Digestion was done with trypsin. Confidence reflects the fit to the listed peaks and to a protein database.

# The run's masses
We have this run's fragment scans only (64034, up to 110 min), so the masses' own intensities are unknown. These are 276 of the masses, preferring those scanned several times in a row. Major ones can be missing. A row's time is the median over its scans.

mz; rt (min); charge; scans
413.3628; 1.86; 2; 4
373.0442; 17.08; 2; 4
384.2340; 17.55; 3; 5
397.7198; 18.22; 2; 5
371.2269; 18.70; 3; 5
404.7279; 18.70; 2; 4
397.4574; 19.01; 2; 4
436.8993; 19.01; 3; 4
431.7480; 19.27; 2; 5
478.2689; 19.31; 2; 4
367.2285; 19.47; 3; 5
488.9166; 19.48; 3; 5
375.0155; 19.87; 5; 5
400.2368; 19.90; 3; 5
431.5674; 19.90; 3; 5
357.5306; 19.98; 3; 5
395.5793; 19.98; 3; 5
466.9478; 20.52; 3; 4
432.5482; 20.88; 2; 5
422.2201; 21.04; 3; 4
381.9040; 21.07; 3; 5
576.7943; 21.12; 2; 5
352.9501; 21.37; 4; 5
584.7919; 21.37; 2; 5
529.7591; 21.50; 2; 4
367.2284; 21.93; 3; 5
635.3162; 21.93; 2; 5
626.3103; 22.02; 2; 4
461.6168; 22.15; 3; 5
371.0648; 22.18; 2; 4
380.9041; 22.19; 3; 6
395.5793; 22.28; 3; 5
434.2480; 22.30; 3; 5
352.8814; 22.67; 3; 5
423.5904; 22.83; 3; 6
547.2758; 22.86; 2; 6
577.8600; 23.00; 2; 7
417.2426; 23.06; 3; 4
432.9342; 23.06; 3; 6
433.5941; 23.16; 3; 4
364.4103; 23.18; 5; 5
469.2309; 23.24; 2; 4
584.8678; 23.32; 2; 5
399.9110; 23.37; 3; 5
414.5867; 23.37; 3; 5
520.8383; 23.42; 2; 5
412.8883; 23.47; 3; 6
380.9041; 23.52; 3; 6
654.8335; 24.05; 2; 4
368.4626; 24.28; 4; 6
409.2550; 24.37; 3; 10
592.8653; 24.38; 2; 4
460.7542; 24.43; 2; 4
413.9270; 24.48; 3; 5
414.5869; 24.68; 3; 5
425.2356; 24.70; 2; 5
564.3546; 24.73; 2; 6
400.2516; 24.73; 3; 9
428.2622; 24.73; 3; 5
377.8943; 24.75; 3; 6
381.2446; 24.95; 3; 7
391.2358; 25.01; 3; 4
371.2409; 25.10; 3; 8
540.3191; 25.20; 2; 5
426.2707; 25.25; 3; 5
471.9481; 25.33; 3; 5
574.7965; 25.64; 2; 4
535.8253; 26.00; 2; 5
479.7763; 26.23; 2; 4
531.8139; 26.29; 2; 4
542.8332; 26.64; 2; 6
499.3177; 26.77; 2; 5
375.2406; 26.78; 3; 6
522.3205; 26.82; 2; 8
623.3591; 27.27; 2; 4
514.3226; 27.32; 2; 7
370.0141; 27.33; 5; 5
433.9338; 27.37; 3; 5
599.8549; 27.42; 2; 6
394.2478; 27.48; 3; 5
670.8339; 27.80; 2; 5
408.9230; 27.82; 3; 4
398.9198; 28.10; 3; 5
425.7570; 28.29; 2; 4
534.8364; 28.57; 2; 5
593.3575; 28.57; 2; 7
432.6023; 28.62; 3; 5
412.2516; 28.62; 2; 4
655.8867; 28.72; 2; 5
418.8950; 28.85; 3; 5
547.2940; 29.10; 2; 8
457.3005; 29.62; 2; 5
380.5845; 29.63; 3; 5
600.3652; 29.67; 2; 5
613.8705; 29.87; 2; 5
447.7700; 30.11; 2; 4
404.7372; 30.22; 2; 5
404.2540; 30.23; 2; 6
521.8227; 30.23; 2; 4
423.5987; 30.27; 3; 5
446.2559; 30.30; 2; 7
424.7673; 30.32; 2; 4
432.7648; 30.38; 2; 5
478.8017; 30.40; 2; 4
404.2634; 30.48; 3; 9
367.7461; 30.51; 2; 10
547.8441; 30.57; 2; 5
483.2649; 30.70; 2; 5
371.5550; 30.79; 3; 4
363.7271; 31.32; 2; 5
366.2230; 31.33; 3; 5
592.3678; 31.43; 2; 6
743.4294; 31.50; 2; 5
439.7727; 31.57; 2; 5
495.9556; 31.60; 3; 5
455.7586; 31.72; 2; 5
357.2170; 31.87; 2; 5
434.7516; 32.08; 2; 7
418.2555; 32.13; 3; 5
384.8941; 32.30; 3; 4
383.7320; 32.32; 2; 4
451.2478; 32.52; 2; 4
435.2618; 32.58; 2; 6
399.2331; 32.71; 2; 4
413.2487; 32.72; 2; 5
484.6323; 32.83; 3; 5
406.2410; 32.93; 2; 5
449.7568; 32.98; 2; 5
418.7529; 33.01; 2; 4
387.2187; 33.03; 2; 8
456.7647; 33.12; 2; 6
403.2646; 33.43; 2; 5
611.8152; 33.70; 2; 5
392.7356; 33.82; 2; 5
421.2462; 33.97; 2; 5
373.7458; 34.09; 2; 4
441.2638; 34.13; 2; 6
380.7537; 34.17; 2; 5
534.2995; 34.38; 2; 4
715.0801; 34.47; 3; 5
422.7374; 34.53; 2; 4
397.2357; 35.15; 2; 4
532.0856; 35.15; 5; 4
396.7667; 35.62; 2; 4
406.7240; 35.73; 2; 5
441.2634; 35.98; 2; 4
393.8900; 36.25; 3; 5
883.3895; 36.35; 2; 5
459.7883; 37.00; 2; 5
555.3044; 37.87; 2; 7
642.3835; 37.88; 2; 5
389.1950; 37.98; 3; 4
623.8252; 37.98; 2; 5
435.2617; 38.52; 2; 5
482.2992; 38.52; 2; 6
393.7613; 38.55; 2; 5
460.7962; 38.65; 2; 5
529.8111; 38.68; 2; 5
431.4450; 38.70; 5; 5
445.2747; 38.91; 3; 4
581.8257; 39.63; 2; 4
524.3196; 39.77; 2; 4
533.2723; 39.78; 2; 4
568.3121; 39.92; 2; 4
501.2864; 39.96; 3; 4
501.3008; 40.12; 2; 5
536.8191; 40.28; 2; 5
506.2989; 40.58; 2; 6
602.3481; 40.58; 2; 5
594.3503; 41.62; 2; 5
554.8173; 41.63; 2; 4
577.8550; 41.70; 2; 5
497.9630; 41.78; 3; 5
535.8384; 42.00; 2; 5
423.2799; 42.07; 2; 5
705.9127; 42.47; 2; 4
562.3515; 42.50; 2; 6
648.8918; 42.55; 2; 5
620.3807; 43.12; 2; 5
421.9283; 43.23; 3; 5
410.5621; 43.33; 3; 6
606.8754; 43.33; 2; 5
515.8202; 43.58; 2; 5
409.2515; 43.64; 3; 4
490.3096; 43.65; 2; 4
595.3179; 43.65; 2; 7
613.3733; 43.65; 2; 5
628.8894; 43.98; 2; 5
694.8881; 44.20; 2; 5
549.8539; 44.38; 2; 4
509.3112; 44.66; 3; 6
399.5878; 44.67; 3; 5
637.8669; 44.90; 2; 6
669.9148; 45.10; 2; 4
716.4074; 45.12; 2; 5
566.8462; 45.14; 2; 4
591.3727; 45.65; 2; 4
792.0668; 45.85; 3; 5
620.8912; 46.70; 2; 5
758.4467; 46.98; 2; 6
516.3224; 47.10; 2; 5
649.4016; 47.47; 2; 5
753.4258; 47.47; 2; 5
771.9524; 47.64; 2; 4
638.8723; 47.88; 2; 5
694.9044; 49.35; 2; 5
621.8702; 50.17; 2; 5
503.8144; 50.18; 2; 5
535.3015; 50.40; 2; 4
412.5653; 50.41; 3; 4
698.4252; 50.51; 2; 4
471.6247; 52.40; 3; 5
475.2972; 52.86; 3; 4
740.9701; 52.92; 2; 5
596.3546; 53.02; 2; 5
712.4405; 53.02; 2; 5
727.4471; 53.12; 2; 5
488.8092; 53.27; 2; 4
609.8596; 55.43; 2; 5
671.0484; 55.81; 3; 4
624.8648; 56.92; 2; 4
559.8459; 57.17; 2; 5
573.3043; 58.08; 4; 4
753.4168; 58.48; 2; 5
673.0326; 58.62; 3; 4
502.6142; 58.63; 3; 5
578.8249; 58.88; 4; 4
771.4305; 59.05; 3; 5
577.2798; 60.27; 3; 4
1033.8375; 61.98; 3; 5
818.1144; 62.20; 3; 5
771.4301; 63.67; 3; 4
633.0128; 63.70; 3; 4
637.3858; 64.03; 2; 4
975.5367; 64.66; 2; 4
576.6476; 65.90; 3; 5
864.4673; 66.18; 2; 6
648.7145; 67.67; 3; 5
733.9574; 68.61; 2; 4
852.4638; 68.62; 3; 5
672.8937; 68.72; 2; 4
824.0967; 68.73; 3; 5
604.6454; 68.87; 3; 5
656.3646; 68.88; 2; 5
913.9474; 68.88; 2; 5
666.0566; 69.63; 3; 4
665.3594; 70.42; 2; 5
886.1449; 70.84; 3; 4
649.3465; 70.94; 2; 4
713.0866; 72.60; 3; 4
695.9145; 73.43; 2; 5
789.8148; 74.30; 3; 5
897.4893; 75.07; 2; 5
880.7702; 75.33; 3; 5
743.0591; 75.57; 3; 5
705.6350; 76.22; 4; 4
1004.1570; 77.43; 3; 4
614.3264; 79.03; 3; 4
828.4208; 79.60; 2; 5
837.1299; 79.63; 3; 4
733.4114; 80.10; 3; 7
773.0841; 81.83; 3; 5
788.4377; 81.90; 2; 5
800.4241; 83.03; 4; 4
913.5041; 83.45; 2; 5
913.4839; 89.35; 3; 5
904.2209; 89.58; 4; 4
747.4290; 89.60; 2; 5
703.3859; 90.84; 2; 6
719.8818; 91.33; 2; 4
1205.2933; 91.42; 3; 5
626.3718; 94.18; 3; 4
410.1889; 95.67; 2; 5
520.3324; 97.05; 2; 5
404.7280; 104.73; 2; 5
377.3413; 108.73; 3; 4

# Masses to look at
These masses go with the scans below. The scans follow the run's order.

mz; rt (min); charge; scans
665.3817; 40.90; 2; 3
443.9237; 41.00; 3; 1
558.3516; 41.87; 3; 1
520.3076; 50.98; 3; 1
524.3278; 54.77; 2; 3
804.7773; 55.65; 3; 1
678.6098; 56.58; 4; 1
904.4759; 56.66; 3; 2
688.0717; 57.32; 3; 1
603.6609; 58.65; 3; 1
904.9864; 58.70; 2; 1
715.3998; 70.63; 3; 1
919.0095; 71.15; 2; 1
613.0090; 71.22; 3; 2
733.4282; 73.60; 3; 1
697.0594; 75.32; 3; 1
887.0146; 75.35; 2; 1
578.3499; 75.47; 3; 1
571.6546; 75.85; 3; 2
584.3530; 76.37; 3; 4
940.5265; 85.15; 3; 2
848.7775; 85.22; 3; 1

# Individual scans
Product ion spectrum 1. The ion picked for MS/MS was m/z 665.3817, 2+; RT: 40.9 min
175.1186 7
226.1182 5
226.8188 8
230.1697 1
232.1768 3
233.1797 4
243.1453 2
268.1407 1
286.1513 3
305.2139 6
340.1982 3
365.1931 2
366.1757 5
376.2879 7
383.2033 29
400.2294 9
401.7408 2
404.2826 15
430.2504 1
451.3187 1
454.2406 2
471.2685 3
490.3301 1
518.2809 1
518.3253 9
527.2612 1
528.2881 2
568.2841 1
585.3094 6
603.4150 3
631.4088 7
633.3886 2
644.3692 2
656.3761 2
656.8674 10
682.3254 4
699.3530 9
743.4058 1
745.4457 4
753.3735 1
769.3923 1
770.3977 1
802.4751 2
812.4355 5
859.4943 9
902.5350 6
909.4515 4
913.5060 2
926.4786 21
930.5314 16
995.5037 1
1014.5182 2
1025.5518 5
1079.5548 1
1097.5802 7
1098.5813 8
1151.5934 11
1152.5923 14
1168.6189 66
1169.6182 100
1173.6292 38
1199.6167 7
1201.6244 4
Sequences that fit:
1. (tmtpro)-VNINGGAPQR, very high
Peak identities:
y1	175.1186
GAP internal	226.1182
y2-NH3	286.1513
whole tag	305.2139
a1	376.2879
y3-NH3	383.2033
y3	400.2294
b1	404.2826
y4-NH3	454.2406
y4	471.2685
a2	490.3301
b2	518.3253
y5	528.2881
y6-NH3	568.2841
y6	585.3094
a3	603.4150
b3	631.4088
parent-H2O++	656.3761
parent-NH3++	656.8674
y7-NH3	682.3254
y7	699.3530
b4	745.4457
b5	802.4751
y8	812.4355
b6	859.4943
a7	902.5350
y9-NH3	909.4515
b7-NH3	913.5060
y9	926.4786
b7	930.5314

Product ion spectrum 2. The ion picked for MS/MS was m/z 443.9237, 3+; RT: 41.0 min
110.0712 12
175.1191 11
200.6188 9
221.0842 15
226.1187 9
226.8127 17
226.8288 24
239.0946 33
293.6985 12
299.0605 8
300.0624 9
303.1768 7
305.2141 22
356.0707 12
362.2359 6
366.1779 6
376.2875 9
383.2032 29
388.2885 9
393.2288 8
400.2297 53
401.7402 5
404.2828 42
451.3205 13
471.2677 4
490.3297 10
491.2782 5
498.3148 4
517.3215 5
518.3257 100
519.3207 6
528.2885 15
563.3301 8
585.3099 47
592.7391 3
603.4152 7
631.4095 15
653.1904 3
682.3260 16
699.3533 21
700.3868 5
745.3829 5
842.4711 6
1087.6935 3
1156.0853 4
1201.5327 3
Same neutral mass as scan 1, at another charge and at about the same time. The peaks in common include that scan's b2, b3, y1, y3, y4, y5, y6 and y7.
Sequences that fit:
1. (tmtpro)-VNINGGAPQR, very high
Peak identities:
y1	175.1191
y3++	200.6188
PQ internal	226.1187
y2	303.1768
whole tag	305.2141
a1	376.2875
y3-NH3	383.2032
y3	400.2297
b1	404.2828
y4	471.2677
a2	490.3297
b2	518.3257
y5	528.2885
y6	585.3099
a3	603.4152
b3	631.4095
y7-NH3	682.3260
y7	699.3533
b6-NH3	842.4711

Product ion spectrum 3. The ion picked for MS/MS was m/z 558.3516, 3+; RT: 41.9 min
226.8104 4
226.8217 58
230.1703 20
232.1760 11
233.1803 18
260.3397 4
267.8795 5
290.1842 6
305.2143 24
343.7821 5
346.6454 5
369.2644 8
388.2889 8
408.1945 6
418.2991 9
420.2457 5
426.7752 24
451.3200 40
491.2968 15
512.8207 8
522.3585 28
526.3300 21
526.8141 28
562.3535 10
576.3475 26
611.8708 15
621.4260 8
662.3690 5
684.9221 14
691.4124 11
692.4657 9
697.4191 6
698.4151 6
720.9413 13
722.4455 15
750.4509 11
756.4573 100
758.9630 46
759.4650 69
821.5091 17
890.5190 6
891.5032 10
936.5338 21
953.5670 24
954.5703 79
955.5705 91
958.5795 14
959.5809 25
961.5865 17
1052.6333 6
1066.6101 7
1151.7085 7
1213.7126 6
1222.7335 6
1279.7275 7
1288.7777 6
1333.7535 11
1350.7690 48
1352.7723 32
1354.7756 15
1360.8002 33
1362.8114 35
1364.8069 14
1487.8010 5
Sequences that fit:
1. (tmtpro)-K(tmtpro)DEAVAK(tmtpro), very high
Peak identities:
whole tag	305.2143
b1++	369.2644
b2++	426.7752
y1	451.3200
b3++	491.2968
y2	522.3585
b4++	526.8141
b5++	576.3475
b6++	611.8708
y3	621.4260
y4	692.4657
y5	821.5091
y6	936.5338
b4	1052.6333
b5	1151.7085
b6	1222.7335

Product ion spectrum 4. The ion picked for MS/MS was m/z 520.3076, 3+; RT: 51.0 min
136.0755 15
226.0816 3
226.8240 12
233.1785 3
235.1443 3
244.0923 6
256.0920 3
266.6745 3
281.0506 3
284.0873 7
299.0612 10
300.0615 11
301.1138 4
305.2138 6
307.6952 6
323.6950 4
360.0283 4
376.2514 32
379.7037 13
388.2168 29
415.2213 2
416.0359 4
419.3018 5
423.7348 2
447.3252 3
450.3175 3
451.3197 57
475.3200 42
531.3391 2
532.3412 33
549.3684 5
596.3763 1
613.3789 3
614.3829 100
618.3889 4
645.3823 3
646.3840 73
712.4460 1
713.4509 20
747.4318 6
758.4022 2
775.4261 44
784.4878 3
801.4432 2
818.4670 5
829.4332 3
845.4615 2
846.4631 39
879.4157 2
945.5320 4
Sequences that fit:
1. (tmtpro)-AVGNEAVYK(tmtpro), very high
Peak identities:
imm Y	136.0755
NE-H2O internal	226.0816
NE internal	244.0923
GNE internal	301.1138
whole tag	305.2138
y2++	307.6952
b1	376.2514
a2	447.3252
y1	451.3197
b2	475.3200
b3	532.3412
y2-H2O	596.3763
y2	614.3829
a4	618.3889
b4	646.3840
y3	713.4509
a5	747.4318
b5-NH3	758.4022
b5	775.4261
y4	784.4878
a6	818.4670
b6-NH3	829.4332
b6	846.4631
b7	945.5320

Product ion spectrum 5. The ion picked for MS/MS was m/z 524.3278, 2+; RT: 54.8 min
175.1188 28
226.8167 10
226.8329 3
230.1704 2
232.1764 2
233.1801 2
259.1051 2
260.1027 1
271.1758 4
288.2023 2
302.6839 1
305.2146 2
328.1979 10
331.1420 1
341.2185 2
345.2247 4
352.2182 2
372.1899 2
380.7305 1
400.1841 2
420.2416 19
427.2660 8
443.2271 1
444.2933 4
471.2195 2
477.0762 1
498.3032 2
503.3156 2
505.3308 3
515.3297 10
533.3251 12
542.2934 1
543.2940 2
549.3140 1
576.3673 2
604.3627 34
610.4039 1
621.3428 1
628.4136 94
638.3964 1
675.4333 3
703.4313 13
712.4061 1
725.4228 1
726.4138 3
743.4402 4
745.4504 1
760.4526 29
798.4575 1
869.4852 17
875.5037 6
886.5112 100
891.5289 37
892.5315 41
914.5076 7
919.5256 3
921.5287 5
Sequences that fit:
1. (tmtpro)-DIAVGIR, very high
Peak identities:
y1	175.1188
y2-NH3	271.1758
y2	288.2023
whole tag	305.2146
y3-NH3	328.1979
IAVG internal	341.2185
y3	345.2247
b1	420.2416
y4-NH3	427.2660
y4	444.2933
y5-NH3	498.3032
a2	505.3308
y5	515.3297
b2	533.3251
a3	576.3673
b3	604.3627
y6	628.4136
a4	675.4333
b4	703.4313
b5	760.4526

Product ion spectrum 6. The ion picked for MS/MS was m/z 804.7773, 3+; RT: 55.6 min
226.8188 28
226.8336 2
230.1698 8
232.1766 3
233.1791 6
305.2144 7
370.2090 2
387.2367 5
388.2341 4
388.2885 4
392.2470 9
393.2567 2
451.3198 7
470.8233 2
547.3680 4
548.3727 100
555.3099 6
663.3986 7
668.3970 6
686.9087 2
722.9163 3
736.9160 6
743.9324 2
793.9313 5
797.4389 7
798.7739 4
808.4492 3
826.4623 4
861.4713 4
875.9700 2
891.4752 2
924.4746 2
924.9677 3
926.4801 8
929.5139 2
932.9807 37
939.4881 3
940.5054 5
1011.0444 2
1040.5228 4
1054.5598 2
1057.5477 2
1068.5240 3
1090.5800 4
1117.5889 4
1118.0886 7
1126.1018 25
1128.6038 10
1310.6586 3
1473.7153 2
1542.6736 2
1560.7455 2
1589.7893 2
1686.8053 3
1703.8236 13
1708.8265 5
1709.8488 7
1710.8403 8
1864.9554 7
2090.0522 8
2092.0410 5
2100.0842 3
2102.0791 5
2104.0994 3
Sequences that fit:
1. (tmtpro)-SYLEENK(tmtpro)NYDPK(tmtpro), very high
Peak identities:
whole tag	305.2144
b1	392.2470
y1	451.3198
y2	548.3727
b2	555.3099
y3	663.3986
b3	668.3970
y6++	686.9087
b7++	736.9160
y7++	743.9324
b8++	793.9313
b4	797.4389
parent-H2O+++	798.7739
y8++	808.4492
y4	826.4623
b10-NH3++	924.4746
b5	926.4801
y10++	929.5139
b10++	932.9807
y5	940.5054
y11++	1011.0444
b6	1040.5228
b10	1864.9554

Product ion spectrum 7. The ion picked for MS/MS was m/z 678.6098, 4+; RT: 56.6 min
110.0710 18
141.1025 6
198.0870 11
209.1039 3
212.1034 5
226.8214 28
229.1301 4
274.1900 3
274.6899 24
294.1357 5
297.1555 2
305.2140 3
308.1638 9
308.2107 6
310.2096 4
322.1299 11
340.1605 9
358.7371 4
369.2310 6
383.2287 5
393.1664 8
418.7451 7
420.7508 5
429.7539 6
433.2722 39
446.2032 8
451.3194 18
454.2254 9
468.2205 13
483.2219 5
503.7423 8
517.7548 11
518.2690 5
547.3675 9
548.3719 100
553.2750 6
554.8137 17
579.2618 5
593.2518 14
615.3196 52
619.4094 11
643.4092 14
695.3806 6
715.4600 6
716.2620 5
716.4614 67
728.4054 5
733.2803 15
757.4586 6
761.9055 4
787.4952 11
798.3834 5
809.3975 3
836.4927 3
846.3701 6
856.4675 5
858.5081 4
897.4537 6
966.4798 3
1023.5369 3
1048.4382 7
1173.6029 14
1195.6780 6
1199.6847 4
Sequences that fit:
1. (tmtpro)-QPINTLNNPNQPGYQIPSQQR, very high
Peak identities:
whole tag	305.2140
y5++	308.1638
PNQ internal	340.1605
b1	433.2722
QPGY internal	446.2032
y4	518.2690
y5	615.3196
b3	643.4092
y6	728.4054
b4	757.4586
y7	856.4675
b5	858.5081
y10	1173.6029
b8	1199.6847

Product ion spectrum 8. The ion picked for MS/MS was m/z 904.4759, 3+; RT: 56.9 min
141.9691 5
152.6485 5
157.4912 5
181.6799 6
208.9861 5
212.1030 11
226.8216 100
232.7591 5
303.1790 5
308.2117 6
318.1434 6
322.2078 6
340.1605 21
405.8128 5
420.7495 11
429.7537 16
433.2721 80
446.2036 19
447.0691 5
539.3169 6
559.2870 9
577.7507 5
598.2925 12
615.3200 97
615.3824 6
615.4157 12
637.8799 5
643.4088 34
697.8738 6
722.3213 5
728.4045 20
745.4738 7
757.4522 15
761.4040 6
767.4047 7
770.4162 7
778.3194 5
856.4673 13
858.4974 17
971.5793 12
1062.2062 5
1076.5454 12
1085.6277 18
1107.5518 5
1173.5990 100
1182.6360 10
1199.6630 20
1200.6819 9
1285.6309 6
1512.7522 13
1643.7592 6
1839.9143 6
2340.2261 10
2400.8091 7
Same neutral mass as scan 7, at another charge and at about the same time. Recurring here: scan 7's b3, b4, b5, b8, y5, y6, y7 and y10.
Sequences that fit:
1. (tmtpro)-QPINTLNNPNQPGYQIPSQQR, very high
Peak identities:
NP internal	212.1030
y2	303.1790
PGY internal	318.1434
PNQ internal	340.1605
b1	433.2721
QPGY internal	446.2036
PINTL internal	539.3169
PGYQI internal	559.2870
y5-NH3	598.2925
y5	615.3200
a3	615.4157
b3	643.4088
y6	728.4045
b4	757.4522
y7	856.4673
b5	858.4974
b6	971.5793
y9	1076.5454
b7	1085.6277
y10	1173.5990
b8-NH3	1182.6360
b8	1199.6630
y13	1512.7522

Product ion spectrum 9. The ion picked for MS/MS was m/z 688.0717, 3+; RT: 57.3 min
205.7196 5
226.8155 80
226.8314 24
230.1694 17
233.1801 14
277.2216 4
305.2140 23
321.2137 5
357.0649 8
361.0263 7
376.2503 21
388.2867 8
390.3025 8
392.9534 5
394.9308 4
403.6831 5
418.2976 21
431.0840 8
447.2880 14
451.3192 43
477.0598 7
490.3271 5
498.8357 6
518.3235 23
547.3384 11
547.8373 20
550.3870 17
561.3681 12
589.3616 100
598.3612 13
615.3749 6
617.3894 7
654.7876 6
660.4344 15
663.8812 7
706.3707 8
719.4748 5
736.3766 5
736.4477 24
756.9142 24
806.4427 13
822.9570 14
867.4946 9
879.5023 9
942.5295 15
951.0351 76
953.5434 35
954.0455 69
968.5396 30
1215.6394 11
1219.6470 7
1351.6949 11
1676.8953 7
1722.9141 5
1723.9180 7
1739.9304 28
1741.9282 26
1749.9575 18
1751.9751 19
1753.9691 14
Sequences that fit:
1. (tmtpro)-IEK(tmtpro)DTMGEVK(tmtpro), very high
Peak identities:
whole tag	305.2140
a1	390.3025
b1	418.2976
y1	451.3192
b3++	490.3271
b2	547.3384
b4++	547.8373
y2	550.3870
b5-H2O++	589.3616
b5++	598.3612
b6++	663.8812
y4	736.4477
b8++	756.9142
b9++	806.4427
y9++	822.9570
y5	867.4946
y6	968.5396

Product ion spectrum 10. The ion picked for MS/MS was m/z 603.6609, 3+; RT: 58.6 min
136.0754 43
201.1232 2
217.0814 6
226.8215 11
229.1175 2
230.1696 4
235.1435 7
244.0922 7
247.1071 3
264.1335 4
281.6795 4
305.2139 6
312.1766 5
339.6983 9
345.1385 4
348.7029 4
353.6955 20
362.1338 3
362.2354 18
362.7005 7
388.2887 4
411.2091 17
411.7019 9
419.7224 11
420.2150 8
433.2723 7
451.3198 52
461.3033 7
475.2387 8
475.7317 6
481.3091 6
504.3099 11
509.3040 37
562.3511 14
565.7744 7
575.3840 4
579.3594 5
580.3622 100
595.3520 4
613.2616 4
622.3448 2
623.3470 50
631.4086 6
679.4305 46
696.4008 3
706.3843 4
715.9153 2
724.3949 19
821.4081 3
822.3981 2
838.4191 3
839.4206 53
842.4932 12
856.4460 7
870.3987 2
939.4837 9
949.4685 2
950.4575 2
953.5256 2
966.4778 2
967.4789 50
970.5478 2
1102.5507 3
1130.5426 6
Sequences that fit:
1. (tmtpro)-GFNTDQYVEK(tmtpro), very high
Peak identities:
imm Y	136.0754
VE-CO internal	201.1232
TD internal	217.0814
VE internal	229.1175
DQ internal	244.0922
y2-H2O++	281.6795
whole tag	305.2139
TDQ internal	345.1385
b1	362.2354
y1	451.3198
a2	481.3091
b2	509.3040
y2-H2O	562.3511
y2	580.3622
a3	595.3520
b3	623.3470
y3	679.4305
a4	696.4008
b4-H2O	706.3843
b4	724.3949
b5-H2O	821.4081
b5-NH3	822.3981
b5	839.4206
y4	842.4932
a6	939.4837
b6-H2O	949.4685
b6-NH3	950.4575
y5-NH3	953.5256
b6	967.4789
y5	970.5478
a7	1102.5507
b7	1130.5426

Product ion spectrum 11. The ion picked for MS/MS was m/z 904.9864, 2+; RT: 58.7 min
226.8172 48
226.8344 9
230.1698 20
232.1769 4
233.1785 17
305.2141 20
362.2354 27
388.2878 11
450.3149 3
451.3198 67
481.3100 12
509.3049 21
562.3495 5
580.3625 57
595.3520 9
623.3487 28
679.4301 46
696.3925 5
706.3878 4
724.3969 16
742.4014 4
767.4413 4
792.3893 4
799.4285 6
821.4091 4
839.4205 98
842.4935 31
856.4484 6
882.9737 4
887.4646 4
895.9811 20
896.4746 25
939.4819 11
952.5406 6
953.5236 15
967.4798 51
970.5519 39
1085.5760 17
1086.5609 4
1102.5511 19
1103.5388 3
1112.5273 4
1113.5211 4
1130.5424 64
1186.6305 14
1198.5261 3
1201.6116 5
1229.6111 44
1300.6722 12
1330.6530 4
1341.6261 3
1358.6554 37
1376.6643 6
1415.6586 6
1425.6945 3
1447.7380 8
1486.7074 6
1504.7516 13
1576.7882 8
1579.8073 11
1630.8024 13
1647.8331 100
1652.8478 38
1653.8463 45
The same neutral mass as scan 10, at another charge and at about the same time. Shared peaks include that scan's b5, b6, b7, y1, y2, y3, y4 and y5.
Sequences that fit:
1. (tmtpro)-GFNTDQYVEK(tmtpro), very high
Peak identities:
whole tag	305.2141
b1	362.2354
y1	451.3198
a2	481.3100
b2	509.3049
y2-H2O	562.3495
y2	580.3625
a3	595.3520
b3	623.3487
y3	679.4301
b4-H2O	706.3878
b4	724.3969
b5-H2O	821.4091
b5	839.4205
y4	842.4935
parent-H2O++	895.9811
parent-NH3++	896.4746
a6	939.4819
y5-H2O	952.5406
y5-NH3	953.5236
b6	967.4798
y5	970.5519
y6	1085.5760
a7	1102.5511
b7-H2O	1112.5273
b7-NH3	1113.5211
b7	1130.5424
y7	1186.6305
a8	1201.6116
b8	1229.6111
y8	1300.6722
a9	1330.6530
b9-NH3	1341.6261
b9	1358.6554
y9	1447.7380

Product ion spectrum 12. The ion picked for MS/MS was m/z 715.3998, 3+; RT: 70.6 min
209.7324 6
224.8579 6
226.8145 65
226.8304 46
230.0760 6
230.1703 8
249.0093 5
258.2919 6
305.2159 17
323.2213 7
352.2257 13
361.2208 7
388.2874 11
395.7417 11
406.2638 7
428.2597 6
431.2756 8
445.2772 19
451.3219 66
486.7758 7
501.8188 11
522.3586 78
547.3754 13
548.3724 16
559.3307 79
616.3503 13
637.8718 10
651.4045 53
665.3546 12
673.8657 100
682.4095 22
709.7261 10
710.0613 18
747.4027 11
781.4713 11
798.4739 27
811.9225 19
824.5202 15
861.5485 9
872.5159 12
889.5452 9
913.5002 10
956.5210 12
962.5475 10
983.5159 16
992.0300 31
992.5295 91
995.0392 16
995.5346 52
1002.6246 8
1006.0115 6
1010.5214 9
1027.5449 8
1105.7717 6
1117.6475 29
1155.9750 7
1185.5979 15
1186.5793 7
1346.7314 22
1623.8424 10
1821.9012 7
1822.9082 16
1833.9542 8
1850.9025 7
Sequences that fit:
1. (tmtpro)-RLESVLDNDFEAK(tmtpro), very high
Peak identities:
DN internal	230.0760
whole tag	305.2159
b3++	352.2257
b4++	395.7417
b5++	445.2772
y1	451.3219
b6++	501.8188
y2	522.3586
b7++	559.3307
b8++	616.3503
y3	651.4045
b9-NH3++	665.3546
b9++	673.8657
parent-NH3+++	709.7261
parent-NH3+++ isotope	710.0613
b10++	747.4027
y4	798.4739
b11++	811.9225
a5	861.5485
b5-NH3	872.5159
b5	889.5452
y5	913.5002
b6	1002.6246
y6-NH3	1010.5214
y6	1027.5449
b7	1117.6475
b9	1346.7314

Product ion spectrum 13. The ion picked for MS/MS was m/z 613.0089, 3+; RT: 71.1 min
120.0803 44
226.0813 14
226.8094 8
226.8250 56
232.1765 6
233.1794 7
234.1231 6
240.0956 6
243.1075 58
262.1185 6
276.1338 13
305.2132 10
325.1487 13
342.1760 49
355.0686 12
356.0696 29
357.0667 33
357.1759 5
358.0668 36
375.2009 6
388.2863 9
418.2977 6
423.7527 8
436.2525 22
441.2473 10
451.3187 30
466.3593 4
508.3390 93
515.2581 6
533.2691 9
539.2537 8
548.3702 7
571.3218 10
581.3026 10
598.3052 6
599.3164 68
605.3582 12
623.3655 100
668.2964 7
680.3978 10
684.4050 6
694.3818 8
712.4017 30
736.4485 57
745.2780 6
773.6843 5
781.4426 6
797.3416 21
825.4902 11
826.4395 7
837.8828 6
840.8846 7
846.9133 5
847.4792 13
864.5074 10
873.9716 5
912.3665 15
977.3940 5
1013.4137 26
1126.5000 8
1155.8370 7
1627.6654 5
Sequences that fit:
1. NQVVGTINFQLDGK(tmtpro), very high
Peak identities:
imm F	120.0803
b2-NH3	226.0813
NF-CO internal	234.1231
b2	243.1075
NF internal	262.1185
FQ internal	276.1338
whole tag	305.2132
b3-NH3	325.1487
b3	342.1760
QLD internal	357.1759
INF internal	375.2009
y5-H2O++	423.7527
b4	441.2473
y1	451.3187
y2	508.3390
a6	571.3218
b6-H2O	581.3026
b6	599.3164
y3-H2O	605.3582
y3	623.3655
a7	684.4050
b7-H2O	694.3818
b7	712.4017
y4	736.4485
b8	826.4395
y5-NH3	847.4792
y5	864.5074

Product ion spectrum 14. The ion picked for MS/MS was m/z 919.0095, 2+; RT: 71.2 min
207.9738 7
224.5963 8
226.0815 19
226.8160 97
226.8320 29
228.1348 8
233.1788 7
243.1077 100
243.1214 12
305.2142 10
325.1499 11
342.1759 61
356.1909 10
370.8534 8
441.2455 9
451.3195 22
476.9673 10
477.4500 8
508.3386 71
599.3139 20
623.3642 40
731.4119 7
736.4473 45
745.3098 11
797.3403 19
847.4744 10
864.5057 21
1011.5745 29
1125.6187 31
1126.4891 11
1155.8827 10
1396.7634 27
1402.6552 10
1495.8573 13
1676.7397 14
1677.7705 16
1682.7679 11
Same neutral mass as scan 13, in a different charge state and at about the same time. Recurring here: scan 13's b3, b4, b6, y1, y2, y3, y4 and y5.
Sequences that fit:
1. NQVVGTINFQLDGK(tmtpro), very high
Peak identities:
b2-NH3	226.0815
QV internal	228.1348
b2	243.1077
whole tag	305.2142
b3-NH3	325.1499
b3	342.1759
b4	441.2455
y1	451.3195
y2	508.3386
b6	599.3139
y3	623.3642
y4	736.4473
y5-NH3	847.4744
y5	864.5057
y6	1011.5745
y7	1125.6187
y10	1396.7634

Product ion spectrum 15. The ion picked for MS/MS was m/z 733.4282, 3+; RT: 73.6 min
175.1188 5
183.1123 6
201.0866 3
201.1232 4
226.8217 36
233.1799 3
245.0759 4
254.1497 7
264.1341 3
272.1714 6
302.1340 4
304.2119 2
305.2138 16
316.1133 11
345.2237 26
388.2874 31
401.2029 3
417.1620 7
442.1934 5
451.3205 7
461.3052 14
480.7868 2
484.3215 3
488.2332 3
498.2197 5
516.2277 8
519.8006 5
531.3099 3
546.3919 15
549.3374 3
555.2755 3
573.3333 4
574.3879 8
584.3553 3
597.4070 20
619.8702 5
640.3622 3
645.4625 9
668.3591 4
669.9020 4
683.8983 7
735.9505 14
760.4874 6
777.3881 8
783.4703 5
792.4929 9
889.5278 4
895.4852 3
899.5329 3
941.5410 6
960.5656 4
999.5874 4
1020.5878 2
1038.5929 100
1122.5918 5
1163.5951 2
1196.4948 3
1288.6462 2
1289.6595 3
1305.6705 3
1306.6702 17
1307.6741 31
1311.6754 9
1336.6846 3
Sequences that fit:
1. VTAEDVLK(tmtpro)PGTADILVPR, very high
Peak identities:
y1	175.1188
b2-H2O	183.1123
b2	201.1232
b3-H2O	254.1497
y2	272.1714
TAE internal	302.1340
whole tag	305.2138
AED internal	316.1133
b4	401.2029
TAED internal	417.1620
PGTAD internal	442.1934
y4	484.3215
a5	488.2332
b5-H2O	498.2197
b5	516.2277
y10++	519.8006
PGTADI internal	555.2755
y5	597.4070
VLK(tmtpro) internal	645.4625
y11++	735.9505
DVLK(tmtpro) internal	760.4874
y7	783.4703
y12++	792.4929
y14++	899.5329
y9	941.5410
y16++	999.5874
y10-H2O	1020.5878
y10	1038.5929

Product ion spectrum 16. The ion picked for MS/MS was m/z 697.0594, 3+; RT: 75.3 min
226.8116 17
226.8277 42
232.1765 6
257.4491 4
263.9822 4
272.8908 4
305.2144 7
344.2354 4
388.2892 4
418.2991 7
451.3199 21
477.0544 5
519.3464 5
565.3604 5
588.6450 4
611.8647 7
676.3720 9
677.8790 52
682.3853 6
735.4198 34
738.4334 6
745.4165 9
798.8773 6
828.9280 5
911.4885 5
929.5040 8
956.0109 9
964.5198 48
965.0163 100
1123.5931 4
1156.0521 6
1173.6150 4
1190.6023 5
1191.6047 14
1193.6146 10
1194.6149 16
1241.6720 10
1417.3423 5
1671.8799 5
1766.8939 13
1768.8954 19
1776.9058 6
Sequences that fit:
1. (tmtpro)-LTTDIGPVIDSEAK(tmtpro), carrying a sodium ion in place of a proton (+21.982 Da) at an undetermined site, low
Peak identities:
whole tag	305.2144
b1	418.2991
y1	451.3199
b2	519.3464
y10++	677.8790
b4	735.4198
y4	738.4334
y9	1241.6720
y13	1671.8799

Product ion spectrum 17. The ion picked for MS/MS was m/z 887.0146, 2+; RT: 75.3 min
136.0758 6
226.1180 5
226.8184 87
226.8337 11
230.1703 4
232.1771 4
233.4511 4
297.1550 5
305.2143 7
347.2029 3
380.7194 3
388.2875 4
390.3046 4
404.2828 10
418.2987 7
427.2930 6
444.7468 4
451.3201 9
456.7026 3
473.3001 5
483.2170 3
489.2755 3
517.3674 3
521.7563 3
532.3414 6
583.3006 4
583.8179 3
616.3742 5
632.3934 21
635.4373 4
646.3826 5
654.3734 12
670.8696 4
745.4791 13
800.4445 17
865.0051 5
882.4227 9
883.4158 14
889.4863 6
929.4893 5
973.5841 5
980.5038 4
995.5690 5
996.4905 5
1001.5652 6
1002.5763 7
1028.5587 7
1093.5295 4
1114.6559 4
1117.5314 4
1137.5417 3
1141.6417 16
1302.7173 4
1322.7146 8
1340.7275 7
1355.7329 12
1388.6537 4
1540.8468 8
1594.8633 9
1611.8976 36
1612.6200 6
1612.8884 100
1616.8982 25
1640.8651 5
Sequences that fit:
1. (tmtpro)-LVDIVEPTEK(tmtpro) + a sodium ion in place of a proton (+21.982 Da) (site open), high
Peak identities:
whole tag	305.2143
a1	390.3046
b1	418.2987
y1	451.3201
b2	517.3674
b3	632.3934
b4	745.4791
y4	800.4445
y5	929.4893
b6	973.5841
y6	1028.5587
y7	1141.6417
b9	1322.7146
y9	1355.7329

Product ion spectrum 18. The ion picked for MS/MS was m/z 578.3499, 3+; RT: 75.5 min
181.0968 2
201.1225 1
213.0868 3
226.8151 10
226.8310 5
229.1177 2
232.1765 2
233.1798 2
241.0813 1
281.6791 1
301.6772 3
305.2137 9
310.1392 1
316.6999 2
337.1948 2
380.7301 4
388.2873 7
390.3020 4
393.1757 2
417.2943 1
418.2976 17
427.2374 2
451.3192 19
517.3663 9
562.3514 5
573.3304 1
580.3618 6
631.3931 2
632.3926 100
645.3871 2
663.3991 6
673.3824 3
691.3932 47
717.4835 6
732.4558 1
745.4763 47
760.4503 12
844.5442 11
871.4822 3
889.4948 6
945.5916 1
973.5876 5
Compared with scan 17, this peptide measures about 39.99 Da lighter. Shared peaks include that scan's b1, b2, b3, b4, b6 and y1. Shifted by that mass: scan 17's y4 to 760.4503, y5 to 889.4948.
Sequences that fit:
1. (tmtpro)-LVDIVEPT(-h2o)EK(tmtpro), high
2. (tmtpro)-LVDIVEPTE(-h2o)K(tmtpro), very low
The site of the modification is ambiguous.
Peak identities for the first candidate:
PT(-h2o) internal	181.0968
DI-CO internal	201.1225
T(-h2o)E internal	213.0868
DI internal	229.1177
y2-H2O++	281.6791
whole tag	305.2137
EPT(-h2o) internal	310.1392
y4++	380.7301
a1	390.3020
b1	418.2976
y1	451.3192
b2	517.3663
y2-H2O	562.3514
y2	580.3618
b3	632.3926
y3-H2O	645.3871
y3	663.3991
a4	717.4835
b4	745.4763
y4	760.4503
b5	844.5442
y5-H2O	871.4822
y5	889.4948
a6	945.5916
b6	973.5876

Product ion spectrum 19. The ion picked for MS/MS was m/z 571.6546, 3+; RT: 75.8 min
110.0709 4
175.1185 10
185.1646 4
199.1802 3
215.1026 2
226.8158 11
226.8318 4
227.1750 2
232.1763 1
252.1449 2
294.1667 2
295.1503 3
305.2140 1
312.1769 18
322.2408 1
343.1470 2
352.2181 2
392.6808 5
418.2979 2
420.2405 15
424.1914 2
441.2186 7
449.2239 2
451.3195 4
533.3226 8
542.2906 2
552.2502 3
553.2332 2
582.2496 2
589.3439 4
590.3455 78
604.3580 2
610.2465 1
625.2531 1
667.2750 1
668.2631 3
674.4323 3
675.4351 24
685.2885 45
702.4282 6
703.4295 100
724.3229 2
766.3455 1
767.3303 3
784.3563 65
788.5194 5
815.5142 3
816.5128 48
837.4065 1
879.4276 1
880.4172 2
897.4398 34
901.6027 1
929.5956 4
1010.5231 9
Sequences that fit:
1. (tmtpro)-DLGLLIVDEEHR, very high
Peak identities:
imm H	110.0709
y1	175.1185
LL-CO internal	199.1802
VD internal	215.1026
LL internal	227.1750
y2-H2O	294.1667
y2-NH3	295.1503
whole tag	305.2140
y2	312.1769
y5++	343.1470
y6++	392.6808
b1	420.2405
y3-NH3	424.1914
y3	441.2186
y7++	449.2239
b2	533.3226
y4-H2O	552.2502
y4-NH3	553.2332
b3	590.3455
y5-H2O	667.2750
y5-NH3	668.2631
a4	675.4351
y5	685.2885
b4	703.4295
y6-H2O	766.3455
y6-NH3	767.3303
y6	784.3563
a5	788.5194
b5	816.5128
y7-H2O	879.4276
y7-NH3	880.4172
y7	897.4398
a6	901.6027
b6	929.5956
y8	1010.5231

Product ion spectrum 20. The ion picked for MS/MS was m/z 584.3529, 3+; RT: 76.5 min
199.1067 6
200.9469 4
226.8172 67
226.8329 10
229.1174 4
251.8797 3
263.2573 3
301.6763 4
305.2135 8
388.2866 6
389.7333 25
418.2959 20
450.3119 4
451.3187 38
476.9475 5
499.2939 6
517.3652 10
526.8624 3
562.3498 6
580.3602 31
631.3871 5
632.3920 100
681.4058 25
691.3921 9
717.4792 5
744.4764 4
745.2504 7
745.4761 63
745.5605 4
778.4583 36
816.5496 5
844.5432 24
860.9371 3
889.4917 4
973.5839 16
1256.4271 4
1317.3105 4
Against scan 18, this peptide measures about 18.01 Da heavier. Shared peaks include that scan's b1, b2, b3, b4, b5, b6, y1 and y2. Moved by the same mass, divided by the ion's charge: scan 18's y3 to 681.4058, y4 to 778.4583, y4++ to 389.7333.
Sequences that fit:
1. (tmtpro)-LVDIVEPTEK(tmtpro), very high
Peak identities:
PT internal	199.1067
DI internal	229.1174
whole tag	305.2135
y4++	389.7333
b1	418.2959
y1	451.3187
b2	517.3652
y2-H2O	562.3498
y2	580.3602
b3	632.3920
y3	681.4058
a4	717.4792
b4	745.4761
y4	778.4583
a5	816.5496
b5	844.5432
y5-H2O	889.4917
b6	973.5839

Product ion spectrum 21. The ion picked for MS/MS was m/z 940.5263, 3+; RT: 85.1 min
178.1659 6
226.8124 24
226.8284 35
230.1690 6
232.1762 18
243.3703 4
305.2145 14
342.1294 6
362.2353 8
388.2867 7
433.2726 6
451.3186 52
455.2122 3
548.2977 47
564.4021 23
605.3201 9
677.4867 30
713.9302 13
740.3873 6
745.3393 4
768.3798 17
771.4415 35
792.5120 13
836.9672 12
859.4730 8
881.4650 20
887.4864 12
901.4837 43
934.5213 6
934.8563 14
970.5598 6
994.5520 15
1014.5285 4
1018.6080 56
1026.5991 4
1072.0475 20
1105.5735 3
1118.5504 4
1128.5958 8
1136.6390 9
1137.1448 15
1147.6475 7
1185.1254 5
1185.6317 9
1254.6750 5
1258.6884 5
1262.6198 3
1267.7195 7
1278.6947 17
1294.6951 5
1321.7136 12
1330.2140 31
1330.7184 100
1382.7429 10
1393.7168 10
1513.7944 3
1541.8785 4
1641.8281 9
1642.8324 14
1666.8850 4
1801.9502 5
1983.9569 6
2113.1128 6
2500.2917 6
Sequences that fit:
1. (tmtpro)-GADGYLLK(tmtpro)DMEPEDLLK(tmtpro), very high
Peak identities:
whole tag	305.2145
PED internal	342.1294
b1	362.2353
b2	433.2726
y1	451.3186
PEDL internal	455.2122
b3	548.2977
y2	564.4021
b4	605.3201
y3	677.4867
b8++	713.9302
a5	740.3873
b5	768.3798
b9++	771.4415
y4	792.5120
b10++	836.9672
b6	881.4650
b11++	901.4837
parent-H2O+++	934.5213
parent-NH3+++	934.8563
b7	994.5520
b13++	1014.5285
y6	1018.6080
y12++	1026.5991
b14++	1072.0475
b15++	1128.5958
y14++	1136.6390
y14++ isotope	1137.1448
y7	1147.6475
b16++	1185.1254
y15-NH3++	1185.6317
y8	1278.6947
y9	1393.7168
b9	1541.8785
b11	1801.9502

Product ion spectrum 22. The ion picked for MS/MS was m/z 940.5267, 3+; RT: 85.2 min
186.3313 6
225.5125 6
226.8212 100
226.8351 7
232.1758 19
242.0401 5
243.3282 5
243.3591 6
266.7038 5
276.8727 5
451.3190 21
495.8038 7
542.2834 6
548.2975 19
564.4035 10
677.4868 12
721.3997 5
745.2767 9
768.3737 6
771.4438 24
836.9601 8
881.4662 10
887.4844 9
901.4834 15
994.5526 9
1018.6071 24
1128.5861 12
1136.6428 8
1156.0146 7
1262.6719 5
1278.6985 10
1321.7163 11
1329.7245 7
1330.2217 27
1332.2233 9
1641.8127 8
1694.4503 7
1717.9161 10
The same precursor as scan 21 and at about the same time. Recurring here: scan 21's b11++, b15++, y1, y2, y3, y6, y8 and y14++.
Sequences that fit:
1. (tmtpro)-GADGYLLK(tmtpro)DMEPEDLLK(tmtpro), very high
Peak identities:
y1	451.3190
b3	548.2975
y2	564.4035
y3	677.4868
b9++	771.4438
b10++	836.9601
b6	881.4662
b11++	901.4834
b7	994.5526
y6	1018.6071
b15++	1128.5861
y14++	1136.6428
y8	1278.6985

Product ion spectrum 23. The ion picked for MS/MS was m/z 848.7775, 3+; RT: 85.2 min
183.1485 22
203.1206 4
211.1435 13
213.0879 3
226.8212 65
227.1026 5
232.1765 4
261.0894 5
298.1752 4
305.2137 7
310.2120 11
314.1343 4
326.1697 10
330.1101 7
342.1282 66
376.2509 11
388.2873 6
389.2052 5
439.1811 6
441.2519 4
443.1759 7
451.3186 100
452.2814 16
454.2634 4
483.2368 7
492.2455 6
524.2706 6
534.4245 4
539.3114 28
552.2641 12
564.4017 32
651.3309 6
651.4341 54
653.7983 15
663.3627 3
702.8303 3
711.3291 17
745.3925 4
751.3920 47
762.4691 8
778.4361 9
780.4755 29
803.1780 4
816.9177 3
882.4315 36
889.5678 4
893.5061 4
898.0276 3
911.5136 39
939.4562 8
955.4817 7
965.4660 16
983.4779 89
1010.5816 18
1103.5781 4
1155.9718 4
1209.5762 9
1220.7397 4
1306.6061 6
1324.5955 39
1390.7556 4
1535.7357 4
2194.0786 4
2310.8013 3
Sequences that fit:
1. (tmtpro)-FSPDMTPEDPIVMESIK(tmtpro), very high
Peak identities:
PI-CO internal	183.1485
PI internal	211.1435
PD internal	213.0879
PE internal	227.1026
ME internal	261.0894
whole tag	305.2137
PIV internal	310.2120
DPI internal	326.1697
PED internal	342.1282
PEDP internal	439.1811
PIVM internal	441.2519
TPED internal	443.1759
y1	451.3186
b1	452.2814
b2	539.3114
PEDPI internal	552.2641
y2	564.4017
PEDPIV internal	651.3309
y3	651.4341
b4	751.3920
y4-H2O	762.4691
y4	780.4755
b5	882.4315
y5-H2O	893.5061
y5	911.5136
a6	955.4817
b6-H2O	965.4660
b6	983.4779
y6	1010.5816
b8	1209.5762
b9	1324.5955

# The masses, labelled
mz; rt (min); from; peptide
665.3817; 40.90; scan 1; (tmtpro)-VNINGGAPQR
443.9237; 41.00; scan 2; (tmtpro)-VNINGGAPQR
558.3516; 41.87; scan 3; (tmtpro)-K(tmtpro)DEAVAK(tmtpro)
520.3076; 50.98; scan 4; (tmtpro)-AVGNEAVYK(tmtpro)
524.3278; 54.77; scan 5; (tmtpro)-DIAVGIR
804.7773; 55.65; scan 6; (tmtpro)-SYLEENK(tmtpro)NYDPK(tmtpro)
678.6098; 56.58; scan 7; (tmtpro)-QPINTLNNPNQPGYQIPSQQR
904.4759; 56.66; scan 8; (tmtpro)-QPINTLNNPNQPGYQIPSQQR
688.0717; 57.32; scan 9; (tmtpro)-IEK(tmtpro)DTMGEVK(tmtpro)
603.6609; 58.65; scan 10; (tmtpro)-GFNTDQYVEK(tmtpro)
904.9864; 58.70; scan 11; (tmtpro)-GFNTDQYVEK(tmtpro)
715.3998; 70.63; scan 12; (tmtpro)-RLESVLDNDFEAK(tmtpro)
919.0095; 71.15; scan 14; NQVVGTINFQLDGK(tmtpro)
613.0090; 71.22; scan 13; NQVVGTINFQLDGK(tmtpro)
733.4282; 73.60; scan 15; VTAEDVLK(tmtpro)PGTADILVPR
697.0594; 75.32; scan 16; (tmtpro)-LTTDIGPVIDSEAK(tmtpro) plus a sodium ion in place of a proton (+21.982 Da), site not determined (only a guess)
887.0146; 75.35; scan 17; (tmtpro)-LVDIVEPTEK(tmtpro) plus a sodium ion in place of a proton (+21.982 Da), site not determined
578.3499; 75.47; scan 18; (tmtpro)-LVDIVEPT(-h2o)EK(tmtpro) (site uncertain)
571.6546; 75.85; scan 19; (tmtpro)-DLGLLIVDEEHR
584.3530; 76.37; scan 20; (tmtpro)-LVDIVEPTEK(tmtpro)
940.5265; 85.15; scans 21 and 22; (tmtpro)-GADGYLLK(tmtpro)DMEPEDLLK(tmtpro)
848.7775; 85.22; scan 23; (tmtpro)-FSPDMTPEDPIVMESIK(tmtpro)